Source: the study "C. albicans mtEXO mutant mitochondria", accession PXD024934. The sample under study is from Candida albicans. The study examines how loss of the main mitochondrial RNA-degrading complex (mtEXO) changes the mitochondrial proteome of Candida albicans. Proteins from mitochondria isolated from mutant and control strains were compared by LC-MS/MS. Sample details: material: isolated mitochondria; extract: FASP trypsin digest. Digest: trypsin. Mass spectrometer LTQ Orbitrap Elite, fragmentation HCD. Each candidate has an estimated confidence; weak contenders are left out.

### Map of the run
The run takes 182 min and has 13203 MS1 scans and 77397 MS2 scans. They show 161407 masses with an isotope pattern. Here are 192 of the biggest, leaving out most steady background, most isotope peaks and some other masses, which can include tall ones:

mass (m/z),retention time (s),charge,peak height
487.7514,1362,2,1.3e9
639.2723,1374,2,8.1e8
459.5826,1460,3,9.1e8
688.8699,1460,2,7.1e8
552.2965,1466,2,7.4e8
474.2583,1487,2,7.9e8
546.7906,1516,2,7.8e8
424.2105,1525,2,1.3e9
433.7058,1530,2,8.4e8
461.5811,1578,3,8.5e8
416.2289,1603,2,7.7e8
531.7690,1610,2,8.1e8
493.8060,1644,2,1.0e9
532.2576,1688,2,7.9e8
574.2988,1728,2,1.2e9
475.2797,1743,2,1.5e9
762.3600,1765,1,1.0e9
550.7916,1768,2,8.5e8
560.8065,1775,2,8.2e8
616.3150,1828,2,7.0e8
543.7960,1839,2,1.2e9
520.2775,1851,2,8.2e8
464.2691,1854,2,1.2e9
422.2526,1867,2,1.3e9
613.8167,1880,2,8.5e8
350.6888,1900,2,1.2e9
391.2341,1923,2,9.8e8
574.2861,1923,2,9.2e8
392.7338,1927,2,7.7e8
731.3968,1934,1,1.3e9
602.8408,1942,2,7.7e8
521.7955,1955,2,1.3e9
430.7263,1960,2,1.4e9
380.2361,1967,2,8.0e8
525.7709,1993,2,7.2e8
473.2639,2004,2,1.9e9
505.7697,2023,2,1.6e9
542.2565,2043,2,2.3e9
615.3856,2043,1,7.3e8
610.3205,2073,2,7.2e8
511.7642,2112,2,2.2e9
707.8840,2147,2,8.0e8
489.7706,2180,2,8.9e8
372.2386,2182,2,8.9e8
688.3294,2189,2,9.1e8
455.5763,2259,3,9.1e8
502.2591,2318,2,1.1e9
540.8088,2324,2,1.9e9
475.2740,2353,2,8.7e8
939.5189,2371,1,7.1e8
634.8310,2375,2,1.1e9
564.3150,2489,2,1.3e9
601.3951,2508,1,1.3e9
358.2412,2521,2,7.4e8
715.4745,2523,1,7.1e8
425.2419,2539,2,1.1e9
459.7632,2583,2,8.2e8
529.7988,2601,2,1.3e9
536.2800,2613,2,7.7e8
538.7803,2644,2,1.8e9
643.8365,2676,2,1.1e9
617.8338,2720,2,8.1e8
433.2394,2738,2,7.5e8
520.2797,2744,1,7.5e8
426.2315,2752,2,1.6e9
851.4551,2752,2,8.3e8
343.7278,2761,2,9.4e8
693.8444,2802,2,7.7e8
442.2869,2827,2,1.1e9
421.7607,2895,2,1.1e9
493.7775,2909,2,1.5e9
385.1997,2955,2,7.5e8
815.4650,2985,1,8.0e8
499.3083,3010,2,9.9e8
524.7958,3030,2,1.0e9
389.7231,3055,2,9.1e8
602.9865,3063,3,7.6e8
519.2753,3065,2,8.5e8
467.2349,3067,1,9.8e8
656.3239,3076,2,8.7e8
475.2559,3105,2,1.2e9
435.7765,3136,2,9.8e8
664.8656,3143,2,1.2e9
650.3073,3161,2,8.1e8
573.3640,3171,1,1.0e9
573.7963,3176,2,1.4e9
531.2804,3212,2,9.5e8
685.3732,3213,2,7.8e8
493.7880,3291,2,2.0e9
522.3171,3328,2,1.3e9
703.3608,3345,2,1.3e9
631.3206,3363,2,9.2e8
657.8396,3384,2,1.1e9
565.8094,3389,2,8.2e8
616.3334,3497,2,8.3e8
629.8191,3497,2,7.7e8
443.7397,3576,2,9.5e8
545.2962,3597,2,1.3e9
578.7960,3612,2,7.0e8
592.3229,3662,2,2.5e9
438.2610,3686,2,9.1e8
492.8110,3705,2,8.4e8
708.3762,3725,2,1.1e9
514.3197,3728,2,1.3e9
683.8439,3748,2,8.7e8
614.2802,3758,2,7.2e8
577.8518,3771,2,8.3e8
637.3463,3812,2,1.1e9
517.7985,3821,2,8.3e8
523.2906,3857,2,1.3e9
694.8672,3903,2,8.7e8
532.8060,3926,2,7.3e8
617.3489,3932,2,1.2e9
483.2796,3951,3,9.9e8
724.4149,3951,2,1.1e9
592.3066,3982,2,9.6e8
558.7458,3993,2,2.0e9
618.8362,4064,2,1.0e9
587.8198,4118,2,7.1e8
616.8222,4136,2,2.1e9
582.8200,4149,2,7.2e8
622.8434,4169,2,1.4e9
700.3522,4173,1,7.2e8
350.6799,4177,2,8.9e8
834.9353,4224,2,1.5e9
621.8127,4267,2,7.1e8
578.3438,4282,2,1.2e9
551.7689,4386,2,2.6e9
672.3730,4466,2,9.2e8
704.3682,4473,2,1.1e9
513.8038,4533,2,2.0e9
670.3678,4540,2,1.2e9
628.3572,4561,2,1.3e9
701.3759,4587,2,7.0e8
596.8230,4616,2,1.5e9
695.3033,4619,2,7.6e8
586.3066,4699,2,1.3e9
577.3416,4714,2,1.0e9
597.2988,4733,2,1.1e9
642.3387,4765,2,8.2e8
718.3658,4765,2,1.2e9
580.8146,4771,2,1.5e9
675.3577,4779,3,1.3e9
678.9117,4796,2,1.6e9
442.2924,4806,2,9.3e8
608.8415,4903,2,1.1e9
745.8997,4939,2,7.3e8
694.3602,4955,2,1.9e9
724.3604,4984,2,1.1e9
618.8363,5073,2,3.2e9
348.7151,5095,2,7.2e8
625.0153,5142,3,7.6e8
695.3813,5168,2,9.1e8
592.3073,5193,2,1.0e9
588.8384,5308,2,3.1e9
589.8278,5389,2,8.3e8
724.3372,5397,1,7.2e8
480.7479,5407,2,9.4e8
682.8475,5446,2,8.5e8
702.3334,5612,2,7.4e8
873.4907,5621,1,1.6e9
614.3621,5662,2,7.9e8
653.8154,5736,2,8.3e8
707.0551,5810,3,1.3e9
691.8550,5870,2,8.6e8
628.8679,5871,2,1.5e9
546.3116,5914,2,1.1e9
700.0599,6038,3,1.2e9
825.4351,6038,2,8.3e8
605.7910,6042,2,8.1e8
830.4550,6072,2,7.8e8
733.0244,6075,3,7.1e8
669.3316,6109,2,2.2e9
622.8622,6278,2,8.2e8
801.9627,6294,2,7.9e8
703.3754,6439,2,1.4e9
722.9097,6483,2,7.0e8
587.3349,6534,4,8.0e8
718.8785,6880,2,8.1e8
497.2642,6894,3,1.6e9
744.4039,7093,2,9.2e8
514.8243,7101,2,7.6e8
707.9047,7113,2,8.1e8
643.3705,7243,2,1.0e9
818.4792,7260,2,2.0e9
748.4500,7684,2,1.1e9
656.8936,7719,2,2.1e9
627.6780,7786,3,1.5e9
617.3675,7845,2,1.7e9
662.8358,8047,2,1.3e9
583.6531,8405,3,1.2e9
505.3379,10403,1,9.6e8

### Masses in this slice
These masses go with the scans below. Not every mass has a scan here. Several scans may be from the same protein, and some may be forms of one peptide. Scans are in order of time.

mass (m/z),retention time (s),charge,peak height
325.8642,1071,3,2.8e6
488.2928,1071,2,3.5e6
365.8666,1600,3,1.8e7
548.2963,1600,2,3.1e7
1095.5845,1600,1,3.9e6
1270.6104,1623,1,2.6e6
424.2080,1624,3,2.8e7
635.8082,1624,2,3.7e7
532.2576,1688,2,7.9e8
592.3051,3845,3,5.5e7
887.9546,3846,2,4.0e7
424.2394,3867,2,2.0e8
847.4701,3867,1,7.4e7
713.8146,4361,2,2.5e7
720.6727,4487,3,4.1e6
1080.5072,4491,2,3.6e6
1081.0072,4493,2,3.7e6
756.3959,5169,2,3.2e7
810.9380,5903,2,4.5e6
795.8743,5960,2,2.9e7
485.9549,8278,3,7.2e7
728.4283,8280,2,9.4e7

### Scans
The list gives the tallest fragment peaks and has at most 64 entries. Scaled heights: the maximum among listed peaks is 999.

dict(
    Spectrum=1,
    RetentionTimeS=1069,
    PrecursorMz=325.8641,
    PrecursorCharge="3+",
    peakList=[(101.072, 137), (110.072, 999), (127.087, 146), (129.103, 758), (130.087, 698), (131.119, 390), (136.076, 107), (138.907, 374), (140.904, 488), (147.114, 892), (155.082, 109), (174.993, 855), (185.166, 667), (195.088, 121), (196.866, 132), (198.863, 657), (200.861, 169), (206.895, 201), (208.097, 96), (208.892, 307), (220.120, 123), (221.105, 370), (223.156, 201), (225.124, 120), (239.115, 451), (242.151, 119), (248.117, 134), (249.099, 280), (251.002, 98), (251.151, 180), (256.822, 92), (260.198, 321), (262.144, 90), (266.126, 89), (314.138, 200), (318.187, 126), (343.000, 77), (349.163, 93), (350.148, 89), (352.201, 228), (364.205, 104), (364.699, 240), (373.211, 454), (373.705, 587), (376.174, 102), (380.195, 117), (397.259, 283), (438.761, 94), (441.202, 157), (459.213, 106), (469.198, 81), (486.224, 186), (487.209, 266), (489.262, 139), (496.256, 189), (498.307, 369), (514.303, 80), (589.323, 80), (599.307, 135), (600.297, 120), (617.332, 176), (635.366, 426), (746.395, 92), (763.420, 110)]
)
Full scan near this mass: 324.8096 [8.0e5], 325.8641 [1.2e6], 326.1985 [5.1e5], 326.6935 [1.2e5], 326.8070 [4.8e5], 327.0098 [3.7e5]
Fragment annotation: 101.072: imm. Q, 110.072: imm. H, 129.103: y1-H2O, 130.087: y1-NH3, 147.114: y1, 185.166: a2, 260.198: y2, 318.187: y5 2+, 352.201: int THI, 373.211: y6-H2O 2+, 373.705: y6-NH3 2+, 376.174: int HTH, 397.259: y3, 438.761: y7 2+, 489.262: int HTHI, 498.307: y4, 635.366: y5, 746.395: y6-NH3, 763.420: y6
Call: VIQHTHIK
Estimated confidence: firm
Other candidates: none found

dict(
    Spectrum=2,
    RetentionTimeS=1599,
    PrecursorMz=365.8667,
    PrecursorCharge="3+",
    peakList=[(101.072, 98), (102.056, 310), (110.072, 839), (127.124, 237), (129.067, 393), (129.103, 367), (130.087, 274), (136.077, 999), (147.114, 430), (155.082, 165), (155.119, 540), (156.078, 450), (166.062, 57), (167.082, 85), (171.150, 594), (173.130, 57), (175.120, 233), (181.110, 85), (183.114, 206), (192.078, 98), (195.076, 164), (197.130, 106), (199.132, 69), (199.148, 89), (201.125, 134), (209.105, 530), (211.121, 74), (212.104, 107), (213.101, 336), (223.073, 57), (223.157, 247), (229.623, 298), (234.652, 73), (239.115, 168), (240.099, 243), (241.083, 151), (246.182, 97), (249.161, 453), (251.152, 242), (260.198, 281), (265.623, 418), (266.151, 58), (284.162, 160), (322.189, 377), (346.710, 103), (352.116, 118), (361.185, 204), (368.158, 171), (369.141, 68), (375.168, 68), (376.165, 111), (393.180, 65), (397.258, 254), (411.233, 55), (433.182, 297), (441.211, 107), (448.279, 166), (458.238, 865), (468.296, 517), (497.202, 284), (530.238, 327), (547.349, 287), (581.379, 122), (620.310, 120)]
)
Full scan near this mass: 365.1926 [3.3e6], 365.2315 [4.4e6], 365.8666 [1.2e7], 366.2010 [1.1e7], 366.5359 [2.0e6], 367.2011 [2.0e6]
Fragment annotation: 101.072: a1, 102.056: imm. E, 110.072: imm. H, 129.103: y1-H2O, 130.087: y1-NH3, 147.114: y1, 199.132: y3 2+, 234.652: y4 2+, 239.115: b2-H2O, 240.099: b2-NH3, 260.198: y2, 322.189: int IAH, 346.710: y6-H2O 2+, 368.158: b3-H2O, 369.141: b3-NH3, 397.258: y3, 411.233: y7-H2O 2+, 468.296: y4, 497.202: b4-H2O, 581.379: y5
Call: QQEEIAHIK
Estimated confidence: firm
Other candidates: none found

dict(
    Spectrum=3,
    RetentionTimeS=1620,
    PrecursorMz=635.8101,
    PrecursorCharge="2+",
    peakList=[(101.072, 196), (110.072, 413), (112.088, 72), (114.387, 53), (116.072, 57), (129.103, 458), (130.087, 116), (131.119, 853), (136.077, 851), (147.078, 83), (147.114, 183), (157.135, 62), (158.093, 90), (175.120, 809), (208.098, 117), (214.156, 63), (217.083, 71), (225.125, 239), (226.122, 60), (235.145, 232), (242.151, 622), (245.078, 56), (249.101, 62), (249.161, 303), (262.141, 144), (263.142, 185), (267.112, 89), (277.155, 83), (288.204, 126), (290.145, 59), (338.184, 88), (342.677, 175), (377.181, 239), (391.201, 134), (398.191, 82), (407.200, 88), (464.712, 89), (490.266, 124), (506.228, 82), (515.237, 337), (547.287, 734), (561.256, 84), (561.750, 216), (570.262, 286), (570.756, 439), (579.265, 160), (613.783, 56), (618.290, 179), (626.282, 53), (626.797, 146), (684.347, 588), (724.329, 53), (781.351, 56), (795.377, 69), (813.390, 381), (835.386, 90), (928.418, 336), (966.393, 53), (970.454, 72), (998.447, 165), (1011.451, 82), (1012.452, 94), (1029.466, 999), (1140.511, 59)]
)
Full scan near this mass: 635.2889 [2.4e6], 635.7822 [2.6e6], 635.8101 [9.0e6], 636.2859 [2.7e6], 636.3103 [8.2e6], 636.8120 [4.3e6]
Fragment annotation: 101.072: imm. Q, 110.072: imm. H, 112.088: imm. R-NH3, 158.093: y1-NH3, 175.120: y1, 214.156: a2, 217.083: int TD, 225.125: b2-NH3, 242.151: b2, 245.078: int DE, 249.101: int EH-H2O, 267.112: int EH, 290.145: y2, 342.677: y6 2+, 377.181: y3, 398.191: y7-H2O 2+, 407.200: y7 2+, 464.712: y8 2+, 490.266: y4, 506.228: y9-H2O 2+, 515.237: y9 2+, 547.287: y5, 570.262: y10-H2O 2+, 570.756: y10-NH3 2+, 579.265: y10 2+, 626.797: p-H2O 2+, 684.347: y6, 724.329: b6, 781.351: b7, 795.377: y7-H2O, 813.390: y7, 928.418: y8, 1011.451: y9-H2O, 1012.452: y9-H2O isotope, 1029.466: y9
Call: LQTDEHGLSDR
Estimated confidence: firm
Other candidates: none found

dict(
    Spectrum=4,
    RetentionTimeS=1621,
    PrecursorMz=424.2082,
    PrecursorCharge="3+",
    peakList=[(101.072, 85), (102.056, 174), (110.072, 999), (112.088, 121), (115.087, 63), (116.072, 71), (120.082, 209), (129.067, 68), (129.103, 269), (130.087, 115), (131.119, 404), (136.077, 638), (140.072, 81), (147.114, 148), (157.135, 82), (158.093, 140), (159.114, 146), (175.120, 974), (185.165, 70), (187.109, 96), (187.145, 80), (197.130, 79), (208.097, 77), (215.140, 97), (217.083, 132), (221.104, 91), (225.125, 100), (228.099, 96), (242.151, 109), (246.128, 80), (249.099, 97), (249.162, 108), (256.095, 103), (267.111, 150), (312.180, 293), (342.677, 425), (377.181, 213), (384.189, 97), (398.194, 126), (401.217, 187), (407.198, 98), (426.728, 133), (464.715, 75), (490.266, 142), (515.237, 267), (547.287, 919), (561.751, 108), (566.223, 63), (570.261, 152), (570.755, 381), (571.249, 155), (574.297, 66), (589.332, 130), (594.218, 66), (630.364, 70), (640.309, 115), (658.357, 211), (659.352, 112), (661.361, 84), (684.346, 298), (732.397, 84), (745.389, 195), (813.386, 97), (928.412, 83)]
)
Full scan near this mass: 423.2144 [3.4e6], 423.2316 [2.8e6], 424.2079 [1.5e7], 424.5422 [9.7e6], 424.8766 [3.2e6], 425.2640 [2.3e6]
Same neutral mass as scan 3, in a different charge state and at about the same time. The peaks in common include that scan's y5, y6, y6 2+, y7, y7 2+, y8, y8 2+ and y9 2+.
Fragment annotation: 101.072: imm. Q, 102.056: imm. E, 110.072: imm. H, 112.088: imm. R-NH3, 158.093: y1-NH3, 175.120: y1, 217.083: int TD, 225.125: b2-NH3, 242.151: b2, 249.099: int EH-H2O, 267.111: int EH, 342.677: y6 2+, 377.181: y3, 398.194: y7-H2O 2+, 407.198: y7 2+, 464.715: y8 2+, 490.266: y4, 515.237: y9 2+, 547.287: y5, 570.261: y10-H2O 2+, 570.755: y10-NH3 2+, 684.346: y6, 813.386: y7, 928.412: y8
Call: LQTDEHGLSDR
Estimated confidence: firm
Other candidates: none found

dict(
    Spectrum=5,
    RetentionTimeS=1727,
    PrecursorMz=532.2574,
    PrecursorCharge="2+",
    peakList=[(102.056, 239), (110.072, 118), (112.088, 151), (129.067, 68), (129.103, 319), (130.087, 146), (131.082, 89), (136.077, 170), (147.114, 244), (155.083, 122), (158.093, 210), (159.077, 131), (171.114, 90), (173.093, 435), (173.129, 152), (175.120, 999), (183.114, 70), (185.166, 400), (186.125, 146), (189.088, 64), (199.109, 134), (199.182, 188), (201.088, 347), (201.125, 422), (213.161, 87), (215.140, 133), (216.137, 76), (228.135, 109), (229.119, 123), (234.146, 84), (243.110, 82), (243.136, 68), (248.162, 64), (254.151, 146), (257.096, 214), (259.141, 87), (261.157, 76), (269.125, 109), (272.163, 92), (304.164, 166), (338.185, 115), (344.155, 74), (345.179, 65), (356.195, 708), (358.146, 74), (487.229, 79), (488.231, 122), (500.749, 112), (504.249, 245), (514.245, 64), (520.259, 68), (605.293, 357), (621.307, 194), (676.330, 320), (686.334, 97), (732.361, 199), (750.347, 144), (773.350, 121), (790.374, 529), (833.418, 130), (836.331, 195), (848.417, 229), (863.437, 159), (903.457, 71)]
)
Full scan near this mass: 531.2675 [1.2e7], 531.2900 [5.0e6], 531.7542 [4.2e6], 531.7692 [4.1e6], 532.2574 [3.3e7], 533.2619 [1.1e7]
Fragment annotation: 102.056: imm. E, 129.103: y1-H2O, 130.087: y1-NH3, 147.114: y1, 173.093: a2, 201.088: b2, 488.231: y8-NH3 2+, 520.259: y4, 621.307: y5, 750.347: y6, 863.437: y7
Call: AELETNQMK
Estimated confidence: good
Other candidates: none found

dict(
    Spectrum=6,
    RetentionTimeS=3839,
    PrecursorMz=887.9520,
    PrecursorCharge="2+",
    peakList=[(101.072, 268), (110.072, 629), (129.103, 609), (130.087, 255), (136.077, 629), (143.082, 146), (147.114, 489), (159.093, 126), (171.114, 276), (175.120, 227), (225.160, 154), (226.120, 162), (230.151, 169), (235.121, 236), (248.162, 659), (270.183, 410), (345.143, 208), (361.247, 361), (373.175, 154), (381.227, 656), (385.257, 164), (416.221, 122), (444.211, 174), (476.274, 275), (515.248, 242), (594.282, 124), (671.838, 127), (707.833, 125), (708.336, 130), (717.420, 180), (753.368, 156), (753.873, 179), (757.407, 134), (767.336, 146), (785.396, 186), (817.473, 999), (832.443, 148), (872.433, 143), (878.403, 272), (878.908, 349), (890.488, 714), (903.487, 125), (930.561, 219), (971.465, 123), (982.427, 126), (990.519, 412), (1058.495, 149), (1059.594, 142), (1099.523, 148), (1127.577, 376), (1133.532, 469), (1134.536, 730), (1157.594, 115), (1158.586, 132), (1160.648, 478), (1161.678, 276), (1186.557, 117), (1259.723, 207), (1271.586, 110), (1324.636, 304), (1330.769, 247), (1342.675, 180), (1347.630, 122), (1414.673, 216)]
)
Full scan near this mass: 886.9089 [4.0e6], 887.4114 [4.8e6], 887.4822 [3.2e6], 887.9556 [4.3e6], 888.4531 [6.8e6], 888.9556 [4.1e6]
Fragment annotation: 101.072: imm. Q, 110.072: imm. H, 129.103: y1-H2O, 130.087: y1-NH3, 136.077: imm. Y, 147.114: y1, 171.114: b2, 230.151: y2-H2O, 248.162: y2, 270.183: b3, 361.247: y3, 476.274: y4, 671.838: y12 2+, 707.833: b13 2+, 708.336: b13 2+ isotope, 717.420: y6, 753.368: y13 2+, 753.873: y13 2+ isotope, 757.407: a7, 785.396: b7, 832.443: y7, 872.433: b8, 903.487: y8, 990.519: y9, 1058.495: b10, 1127.577: y10, 1186.557: b11, 1342.675: y12, 1414.673: b13
Call: LGVYSQHSADQLDLTK
Estimated confidence: good
Other candidates: none found
Another precursor seems to contribute: AASDVAVTELPPTHPIR, charge 2, m/z 887.48; its peaks: 143.082: b2, 175.120: y1, 345.143: b4, 385.257: y3, 444.211: b5, 515.248: b6, 817.473: y7, 930.561: y8, 1160.648: y10, 1259.723: y11

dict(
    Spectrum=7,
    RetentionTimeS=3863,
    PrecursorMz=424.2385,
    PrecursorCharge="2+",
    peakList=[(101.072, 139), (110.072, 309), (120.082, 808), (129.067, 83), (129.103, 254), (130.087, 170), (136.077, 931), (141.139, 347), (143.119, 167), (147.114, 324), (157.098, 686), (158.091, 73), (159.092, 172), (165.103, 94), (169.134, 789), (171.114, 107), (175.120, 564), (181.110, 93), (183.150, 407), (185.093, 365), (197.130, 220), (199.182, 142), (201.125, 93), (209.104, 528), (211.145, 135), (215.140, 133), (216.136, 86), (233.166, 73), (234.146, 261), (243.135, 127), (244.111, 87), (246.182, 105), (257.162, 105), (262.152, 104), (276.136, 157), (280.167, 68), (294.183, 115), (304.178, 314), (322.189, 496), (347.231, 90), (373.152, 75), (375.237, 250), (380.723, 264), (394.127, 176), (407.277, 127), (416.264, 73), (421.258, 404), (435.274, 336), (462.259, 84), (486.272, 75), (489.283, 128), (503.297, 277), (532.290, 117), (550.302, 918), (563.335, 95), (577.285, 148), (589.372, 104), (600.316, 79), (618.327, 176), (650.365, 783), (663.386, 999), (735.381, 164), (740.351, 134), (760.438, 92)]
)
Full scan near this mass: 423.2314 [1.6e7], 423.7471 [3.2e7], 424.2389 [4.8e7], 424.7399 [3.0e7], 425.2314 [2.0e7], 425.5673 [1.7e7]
Fragment annotation: 120.082: imm. F, 157.098: a2, 158.091: y1-NH3, 175.120: y1, 185.093: b2, 257.162: y2-NH3, 280.167: b3-H2O, 380.723: y6 2+, 421.258: y3, 532.290: y4-H2O, 550.302: y4, 663.386: y5, 760.438: y6
Call: SPLEFVR
Estimated confidence: firm
Other candidates: none found
Another precursor seems to contribute: HALIVYDDLSK, charge 3, m/z 425.23; its peaks: 147.114: y1, 209.104: b2, 234.146: y2, 322.189: b3, 347.231: y3, 435.274: b4, 462.259: y4, 577.285: y5, 740.351: y6

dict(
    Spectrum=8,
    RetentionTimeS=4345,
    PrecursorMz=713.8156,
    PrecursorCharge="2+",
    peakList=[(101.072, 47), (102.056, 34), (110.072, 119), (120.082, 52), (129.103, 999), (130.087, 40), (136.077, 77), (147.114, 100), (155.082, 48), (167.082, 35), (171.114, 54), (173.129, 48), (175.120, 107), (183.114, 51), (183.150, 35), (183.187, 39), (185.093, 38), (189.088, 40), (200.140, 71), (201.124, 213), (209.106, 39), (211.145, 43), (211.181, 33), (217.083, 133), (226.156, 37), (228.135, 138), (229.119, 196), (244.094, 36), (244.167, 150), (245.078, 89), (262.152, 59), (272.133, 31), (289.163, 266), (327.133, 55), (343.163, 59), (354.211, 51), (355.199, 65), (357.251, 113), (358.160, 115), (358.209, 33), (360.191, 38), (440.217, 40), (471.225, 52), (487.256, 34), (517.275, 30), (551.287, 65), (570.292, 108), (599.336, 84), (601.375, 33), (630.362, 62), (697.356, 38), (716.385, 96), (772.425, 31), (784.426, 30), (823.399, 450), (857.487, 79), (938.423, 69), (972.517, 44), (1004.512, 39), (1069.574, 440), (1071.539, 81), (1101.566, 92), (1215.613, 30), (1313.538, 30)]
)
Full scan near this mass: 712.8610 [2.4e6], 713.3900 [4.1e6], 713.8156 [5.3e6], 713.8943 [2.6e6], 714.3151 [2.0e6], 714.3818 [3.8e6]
Fragment annotation: 102.056: imm. E, 120.082: imm. F, 175.120: y1, 201.124: a2, 229.119: b2, 262.152: y2, 358.160: b3, 823.399: y7, 938.423: y8, 1313.538: y11
Call: IDEMDPSTFESR
Estimated confidence: firm
Other candidates: none found
Another precursor seems to contribute: DIKPDNILIDNR, charge 2, m/z 713.39; its peaks: 289.163: y2, 517.275: y4, 630.362: y5, 857.487: y7, 972.517: y8, 1069.574: y9

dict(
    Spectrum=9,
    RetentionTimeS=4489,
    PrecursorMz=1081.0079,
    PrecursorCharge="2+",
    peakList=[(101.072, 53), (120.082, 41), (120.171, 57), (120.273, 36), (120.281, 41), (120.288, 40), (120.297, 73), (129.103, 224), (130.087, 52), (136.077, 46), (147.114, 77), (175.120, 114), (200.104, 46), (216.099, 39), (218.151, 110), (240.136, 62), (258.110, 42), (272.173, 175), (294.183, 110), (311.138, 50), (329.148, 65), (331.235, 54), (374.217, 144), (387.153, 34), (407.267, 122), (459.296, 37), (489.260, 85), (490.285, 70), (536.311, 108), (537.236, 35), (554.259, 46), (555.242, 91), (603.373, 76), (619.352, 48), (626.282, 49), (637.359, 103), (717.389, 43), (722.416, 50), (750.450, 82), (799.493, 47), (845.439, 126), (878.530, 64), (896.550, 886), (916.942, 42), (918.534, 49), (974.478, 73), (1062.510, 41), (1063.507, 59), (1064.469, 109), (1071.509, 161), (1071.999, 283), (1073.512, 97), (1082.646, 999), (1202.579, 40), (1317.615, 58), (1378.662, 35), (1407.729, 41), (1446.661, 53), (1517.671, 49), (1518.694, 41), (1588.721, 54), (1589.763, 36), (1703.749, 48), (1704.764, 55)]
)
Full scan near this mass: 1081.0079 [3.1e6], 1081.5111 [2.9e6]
Fragment annotation: 101.072: a1, 129.103: y1-H2O, 130.087: y1-NH3, 147.114: y1, 200.104: b2, 218.151: y2, 258.110: int DAA, 311.138: b3-H2O, 329.148: b3, 331.235: y3, 387.153: int EEQ, 459.296: y4, 554.259: b5-H2O, 555.242: b5-NH3, 626.282: b6-NH3, 717.389: y6, 845.439: y8, 974.478: y9, 1071.509: p-H2O 2+, 1071.999: p-NH3 2+, 1202.579: y11, 1317.615: y12, 1446.661: y13, 1517.671: y14, 1588.721: y15, 1703.749: y16, 1704.764: y16 isotope
Call: QAEKDAAEDEVEGAEEQIAK picked at isotope +1
Estimated confidence: firm
Other candidates: none found

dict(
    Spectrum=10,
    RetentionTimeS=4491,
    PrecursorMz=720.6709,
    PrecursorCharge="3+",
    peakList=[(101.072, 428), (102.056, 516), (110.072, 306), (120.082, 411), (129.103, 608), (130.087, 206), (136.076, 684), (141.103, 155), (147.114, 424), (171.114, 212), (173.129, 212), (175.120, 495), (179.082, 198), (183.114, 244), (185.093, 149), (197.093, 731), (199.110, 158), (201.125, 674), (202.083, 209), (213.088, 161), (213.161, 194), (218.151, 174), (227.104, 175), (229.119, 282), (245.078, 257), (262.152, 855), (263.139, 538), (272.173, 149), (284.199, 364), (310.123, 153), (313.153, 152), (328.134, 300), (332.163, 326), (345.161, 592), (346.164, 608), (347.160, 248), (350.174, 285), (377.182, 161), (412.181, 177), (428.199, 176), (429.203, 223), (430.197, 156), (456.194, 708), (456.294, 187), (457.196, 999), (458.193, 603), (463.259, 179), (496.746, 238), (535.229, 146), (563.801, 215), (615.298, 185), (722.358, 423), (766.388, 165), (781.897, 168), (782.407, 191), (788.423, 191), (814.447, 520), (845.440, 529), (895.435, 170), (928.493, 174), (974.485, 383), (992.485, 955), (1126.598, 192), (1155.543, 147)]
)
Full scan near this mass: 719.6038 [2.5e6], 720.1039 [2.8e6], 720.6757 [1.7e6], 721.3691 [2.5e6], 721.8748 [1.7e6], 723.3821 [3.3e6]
Fragment annotation: 101.072: a1, 102.056: imm. E, 129.103: y1-H2O, 130.087: y1-NH3, 147.114: y1, 201.125: y2-NH3, 218.151: y2, 313.153: b6-H2O 2+, 535.229: b10-H2O 2+, 788.423: y7, 845.440: y8, 974.485: y9
Call: QAEKDAAEDEVEGAEEQIAK
Estimated confidence: good
Other candidates: none found

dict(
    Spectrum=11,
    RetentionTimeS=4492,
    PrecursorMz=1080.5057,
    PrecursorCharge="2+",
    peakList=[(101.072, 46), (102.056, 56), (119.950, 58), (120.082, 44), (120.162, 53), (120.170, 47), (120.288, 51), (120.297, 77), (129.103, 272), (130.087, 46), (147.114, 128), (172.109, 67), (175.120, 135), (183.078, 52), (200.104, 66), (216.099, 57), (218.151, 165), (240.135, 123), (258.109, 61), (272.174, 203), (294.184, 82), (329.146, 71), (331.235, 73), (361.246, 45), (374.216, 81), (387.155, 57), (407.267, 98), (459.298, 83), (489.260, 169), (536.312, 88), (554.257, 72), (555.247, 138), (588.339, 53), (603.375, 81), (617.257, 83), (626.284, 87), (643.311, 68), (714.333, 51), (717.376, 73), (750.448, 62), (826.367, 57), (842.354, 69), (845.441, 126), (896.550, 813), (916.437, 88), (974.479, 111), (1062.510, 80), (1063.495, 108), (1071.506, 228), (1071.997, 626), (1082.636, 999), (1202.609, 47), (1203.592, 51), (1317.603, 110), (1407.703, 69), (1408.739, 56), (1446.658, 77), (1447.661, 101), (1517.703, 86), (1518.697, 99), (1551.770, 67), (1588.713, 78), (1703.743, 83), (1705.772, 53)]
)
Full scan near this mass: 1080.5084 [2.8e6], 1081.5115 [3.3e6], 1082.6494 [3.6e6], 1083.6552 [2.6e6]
Same neutral mass as scan 10, in a different charge state and at about the same time. Shared peaks include scan 10's y1, y2, y8 and y9.
Fragment annotation: 101.072: a1, 102.056: imm. E, 129.103: y1-H2O, 130.087: y1-NH3, 147.114: y1, 172.109: a2, 183.078: b2-NH3, 200.104: b2, 218.151: y2, 258.109: int EQ, 329.146: b3, 331.235: y3, 387.155: int EEQ, 459.298: y4, 554.257: b5-H2O, 555.247: b5-NH3, 588.339: y5, 626.284: b6-NH3, 643.311: b6, 714.333: b7, 717.376: y6, 826.367: b8-NH3, 842.354: b16-H2O 2+, 845.441: y8, 916.437: y17 2+, 974.479: y9, 1071.506: p-H2O 2+, 1071.997: p-NH3 2+, 1202.609: y11, 1317.603: y12, 1446.658: y13, 1447.661: y13 isotope, 1517.703: y14, 1518.697: y14 isotope, 1588.713: y15, 1703.743: y16
Call: QAEKDAAEDEVEGAEEQIAK
Estimated confidence: firm
Other candidates: none found

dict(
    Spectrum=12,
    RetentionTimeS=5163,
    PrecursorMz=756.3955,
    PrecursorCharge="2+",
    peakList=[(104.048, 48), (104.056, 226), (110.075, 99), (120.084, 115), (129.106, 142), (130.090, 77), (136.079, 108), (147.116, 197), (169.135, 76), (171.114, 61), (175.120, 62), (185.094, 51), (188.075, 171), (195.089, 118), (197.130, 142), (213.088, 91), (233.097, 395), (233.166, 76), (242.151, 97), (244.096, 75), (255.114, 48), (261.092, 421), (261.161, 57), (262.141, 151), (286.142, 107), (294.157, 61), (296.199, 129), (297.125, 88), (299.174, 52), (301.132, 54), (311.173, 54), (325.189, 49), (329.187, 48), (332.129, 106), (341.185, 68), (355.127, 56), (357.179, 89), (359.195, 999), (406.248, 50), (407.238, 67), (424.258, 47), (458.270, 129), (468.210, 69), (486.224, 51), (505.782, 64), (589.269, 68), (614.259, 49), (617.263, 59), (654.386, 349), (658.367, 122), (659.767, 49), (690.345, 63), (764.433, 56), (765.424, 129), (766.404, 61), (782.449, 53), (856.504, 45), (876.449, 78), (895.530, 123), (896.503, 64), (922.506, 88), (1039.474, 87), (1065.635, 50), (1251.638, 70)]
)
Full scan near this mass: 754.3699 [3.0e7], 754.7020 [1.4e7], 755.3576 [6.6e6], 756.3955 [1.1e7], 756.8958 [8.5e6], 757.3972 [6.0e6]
Fragment annotation: 147.116: y1, 169.135: int PV-CO, 171.114: int GL, 185.094: int PD-CO, 197.130: int PV, 213.088: int PD, 233.097: a2, 242.151: int IQ, 244.096: int ADG, 261.092: b2, 262.141: y2, 286.142: int DGL, 296.199: int PVV, 325.189: int QPV, 332.129: b3, 341.185: y3-H2O, 357.179: int ADGL, 359.195: y3, 424.258: int QPVV, 589.269: a6, 617.263: b6, 654.386: y6, 764.433: y7-H2O, 765.424: y7-NH3, 782.449: y7, 895.530: y8, 1065.635: y10
Call: MEADGLIQPVVPDK
Estimated confidence: firm
Other candidates: none found

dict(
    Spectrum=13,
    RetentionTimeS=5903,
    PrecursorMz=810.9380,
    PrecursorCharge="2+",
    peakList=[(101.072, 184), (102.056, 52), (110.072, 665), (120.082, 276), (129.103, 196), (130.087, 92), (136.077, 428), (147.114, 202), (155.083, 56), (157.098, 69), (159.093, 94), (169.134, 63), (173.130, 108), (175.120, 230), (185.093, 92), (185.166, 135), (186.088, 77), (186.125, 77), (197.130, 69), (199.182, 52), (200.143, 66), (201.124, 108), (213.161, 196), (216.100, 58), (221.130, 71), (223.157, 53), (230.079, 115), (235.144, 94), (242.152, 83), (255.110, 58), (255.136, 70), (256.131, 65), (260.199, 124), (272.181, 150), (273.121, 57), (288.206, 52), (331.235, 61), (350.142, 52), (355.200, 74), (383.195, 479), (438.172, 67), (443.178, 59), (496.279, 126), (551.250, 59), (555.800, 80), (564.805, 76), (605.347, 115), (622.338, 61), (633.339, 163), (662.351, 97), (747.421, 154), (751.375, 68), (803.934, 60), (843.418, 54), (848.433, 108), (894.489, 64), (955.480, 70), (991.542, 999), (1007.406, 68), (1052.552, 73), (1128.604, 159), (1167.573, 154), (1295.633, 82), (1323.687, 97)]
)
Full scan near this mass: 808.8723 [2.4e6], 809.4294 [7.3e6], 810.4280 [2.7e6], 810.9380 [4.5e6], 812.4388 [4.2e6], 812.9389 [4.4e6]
Fragment annotation: 101.072: imm. Q, 102.056: imm. E, 136.077: imm. Y, 175.120: y1, 185.166: a2, 213.161: b2, 622.338: y5, 751.375: y6, 1052.552: y9, 1167.573: y10, 1295.633: y11
Call: VLIQDSTLELNYGR
Estimated confidence: firm
Other candidates: none found

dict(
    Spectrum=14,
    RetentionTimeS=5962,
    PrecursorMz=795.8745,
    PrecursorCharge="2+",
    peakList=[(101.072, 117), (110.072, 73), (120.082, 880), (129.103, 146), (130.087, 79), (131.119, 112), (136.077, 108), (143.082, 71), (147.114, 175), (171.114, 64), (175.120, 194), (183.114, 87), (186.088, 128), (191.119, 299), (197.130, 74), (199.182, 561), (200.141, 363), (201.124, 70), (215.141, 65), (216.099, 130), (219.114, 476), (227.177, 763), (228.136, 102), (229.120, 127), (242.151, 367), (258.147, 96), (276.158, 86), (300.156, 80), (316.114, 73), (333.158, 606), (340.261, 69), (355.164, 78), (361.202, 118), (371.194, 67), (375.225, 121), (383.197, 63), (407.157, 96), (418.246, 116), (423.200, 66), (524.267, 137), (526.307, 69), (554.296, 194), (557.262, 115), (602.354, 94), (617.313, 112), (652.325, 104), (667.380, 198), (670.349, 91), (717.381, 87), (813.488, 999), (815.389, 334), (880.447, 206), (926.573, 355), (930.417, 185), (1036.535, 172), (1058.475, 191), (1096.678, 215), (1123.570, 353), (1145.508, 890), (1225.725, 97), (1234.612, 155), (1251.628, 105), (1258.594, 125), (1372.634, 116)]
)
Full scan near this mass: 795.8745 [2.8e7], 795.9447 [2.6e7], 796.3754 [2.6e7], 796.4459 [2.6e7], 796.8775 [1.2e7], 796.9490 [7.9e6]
Fragment annotation: 101.072: imm. Q, 120.082: imm. F, 136.077: imm. Y, 175.120: y1, 191.119: a2, 219.114: b2, 333.158: b3, 361.202: y2, 407.157: int QDY, 524.267: y3, 652.325: y4, 815.389: y5, 930.417: y6, 1058.475: y7, 1145.508: y8, 1258.594: y9, 1372.634: y10
Call: FANISQDYQYWR
Estimated confidence: firm
Other candidates: none found
Another precursor seems to contribute: LLIQSGVYDQVVEK, charge 2, m/z 795.94; its peaks: 147.114: y1, 227.177: b2, 276.158: y2, 340.261: b3, 375.225: y3, 602.354: y5, 717.381: y6, 880.447: y7, 1036.535: y9, 1123.570: y10, 1251.628: y11

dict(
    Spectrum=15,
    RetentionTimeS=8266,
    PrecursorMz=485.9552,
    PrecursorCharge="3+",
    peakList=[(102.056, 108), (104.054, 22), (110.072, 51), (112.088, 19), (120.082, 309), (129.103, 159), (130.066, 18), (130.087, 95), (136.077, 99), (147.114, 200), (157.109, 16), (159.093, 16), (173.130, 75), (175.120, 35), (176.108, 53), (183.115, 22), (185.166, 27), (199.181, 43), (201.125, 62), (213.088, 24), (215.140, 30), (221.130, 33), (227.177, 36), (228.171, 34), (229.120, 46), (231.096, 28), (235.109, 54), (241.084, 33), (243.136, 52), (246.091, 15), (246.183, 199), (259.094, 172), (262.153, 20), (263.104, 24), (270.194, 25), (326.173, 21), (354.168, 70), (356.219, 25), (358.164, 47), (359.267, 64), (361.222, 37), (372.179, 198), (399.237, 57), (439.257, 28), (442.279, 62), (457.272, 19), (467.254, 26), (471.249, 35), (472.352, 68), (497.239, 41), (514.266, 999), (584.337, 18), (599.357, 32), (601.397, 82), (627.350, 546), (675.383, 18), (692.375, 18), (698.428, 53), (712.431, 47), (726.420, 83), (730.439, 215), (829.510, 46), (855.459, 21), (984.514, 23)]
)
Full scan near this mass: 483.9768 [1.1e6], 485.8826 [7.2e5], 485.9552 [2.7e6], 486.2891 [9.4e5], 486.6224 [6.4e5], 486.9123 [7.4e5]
Fragment annotation: 102.056: imm. E, 112.088: imm. R-NH3, 129.103: y1-H2O, 130.087: y1-NH3, 147.114: y1, 199.181: int LI-CO, 201.125: int DL-CO, 215.140: int LE-CO, 227.177: int LI, 228.171: y2-H2O, 229.120: int DL, 241.084: int EE-H2O, 243.136: int LE, 246.183: y2, 259.094: int EE, 270.194: b2, 354.168: int EEL-H2O, 356.219: int ELI, 358.164: int LED, 359.267: y3, 372.179: int EEL, 399.237: b3, 471.249: int LEDL, 472.352: y4, 497.239: b4-NH3, 514.266: b4, 599.357: a5, 601.397: y5, 627.350: b5, 698.428: a6, 712.431: y6-H2O, 726.420: b6, 730.439: y6, 829.510: y7, 855.459: b7, 984.514: b8
Call: RLEDLVEELIVK
Estimated confidence: firm
Other candidates: none found

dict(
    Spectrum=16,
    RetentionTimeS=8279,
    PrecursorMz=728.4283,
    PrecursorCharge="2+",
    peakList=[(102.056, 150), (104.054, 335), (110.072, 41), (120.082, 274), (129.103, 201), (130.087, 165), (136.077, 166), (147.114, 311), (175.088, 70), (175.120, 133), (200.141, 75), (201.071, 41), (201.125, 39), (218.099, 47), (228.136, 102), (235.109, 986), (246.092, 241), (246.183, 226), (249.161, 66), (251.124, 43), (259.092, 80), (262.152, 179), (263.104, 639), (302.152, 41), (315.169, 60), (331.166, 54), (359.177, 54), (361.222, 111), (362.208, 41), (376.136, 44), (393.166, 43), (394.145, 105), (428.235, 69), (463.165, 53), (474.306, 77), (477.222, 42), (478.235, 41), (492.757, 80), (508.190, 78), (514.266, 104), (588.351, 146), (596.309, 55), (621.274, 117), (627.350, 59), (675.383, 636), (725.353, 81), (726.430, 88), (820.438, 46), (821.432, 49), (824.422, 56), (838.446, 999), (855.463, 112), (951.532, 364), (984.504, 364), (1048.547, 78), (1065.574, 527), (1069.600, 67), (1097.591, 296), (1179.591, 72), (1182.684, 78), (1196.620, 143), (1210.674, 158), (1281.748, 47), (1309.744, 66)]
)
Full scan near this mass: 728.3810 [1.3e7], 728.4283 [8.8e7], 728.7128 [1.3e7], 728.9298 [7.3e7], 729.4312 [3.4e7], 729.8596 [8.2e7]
The same neutral mass as scan 15, in a different charge state and at about the same time. Shared peaks include scan 15's b4, b5, b7, b8, y1 and y2.
Fragment annotation: 102.056: imm. E, 129.103: y1-H2O, 130.087: y1-NH3, 147.114: y1, 246.183: y2, 428.235: b7 2+, 492.757: b8 2+, 514.266: b4, 627.350: b5, 855.463: b7, 984.504: b8, 1069.600: a9, 1097.591: b9, 1182.684: a10, 1210.674: b10, 1281.748: y11-H2O, 1309.744: b11
Call: RLEDLVEELIVK
Estimated confidence: firm
Other candidates: none found
Another precursor seems to contribute: IYGLNNIQAEELVEFSSGAK, charge 3, m/z 728.04; its peaks: 362.208: y4, 596.309: y6, 725.353: y7, 824.422: y8

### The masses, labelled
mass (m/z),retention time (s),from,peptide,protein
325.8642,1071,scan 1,VIQHTHIK,KRE30
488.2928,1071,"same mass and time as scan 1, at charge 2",VIQHTHIK,KRE30
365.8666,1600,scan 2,QQEEIAHIK,KRE30
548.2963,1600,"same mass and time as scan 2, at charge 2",QQEEIAHIK,KRE30
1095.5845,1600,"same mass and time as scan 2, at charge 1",QQEEIAHIK,KRE30
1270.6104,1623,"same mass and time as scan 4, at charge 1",LQTDEHGLSDR,KRE30
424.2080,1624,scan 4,LQTDEHGLSDR,KRE30
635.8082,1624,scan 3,LQTDEHGLSDR,KRE30
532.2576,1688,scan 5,AELETNQMK,KRE30
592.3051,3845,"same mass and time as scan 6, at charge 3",LGVYSQHSADQLDLTK,KRE30
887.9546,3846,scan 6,LGVYSQHSADQLDLTK,KRE30
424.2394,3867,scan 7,SPLEFVR,KRE30
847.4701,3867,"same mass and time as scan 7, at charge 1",SPLEFVR,KRE30
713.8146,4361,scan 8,IDEMDPSTFESR,KRE30
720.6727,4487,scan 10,QAEKDAAEDEVEGAEEQIAK,KRE30
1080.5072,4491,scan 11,QAEKDAAEDEVEGAEEQIAK,KRE30
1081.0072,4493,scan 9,QAEKDAAEDEVEGAEEQIAK picked at isotope +1,KRE30
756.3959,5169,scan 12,MEADGLIQPVVPDK,KRE30
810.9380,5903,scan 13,VLIQDSTLELNYGR,KRE30
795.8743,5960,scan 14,FANISQDYQYWR,KRE30
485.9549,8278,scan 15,RLEDLVEELIVK,KRE30
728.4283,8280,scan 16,RLEDLVEELIVK,KRE30

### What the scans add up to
- Scans 1, 2, 3, 4, 5, 6, 7, 8, 9, 10, 11, 12, 13, 14, 15 and 16: 12 peptides of ATP-binding cassette family ATPase (KRE30, Q5A2T2). These scans cover residues 34-53, 56-66, 94-107, 167-178, 193-204, 315-323, 328-336, 362-375, 451-481 and 484-495 of its 609 residues.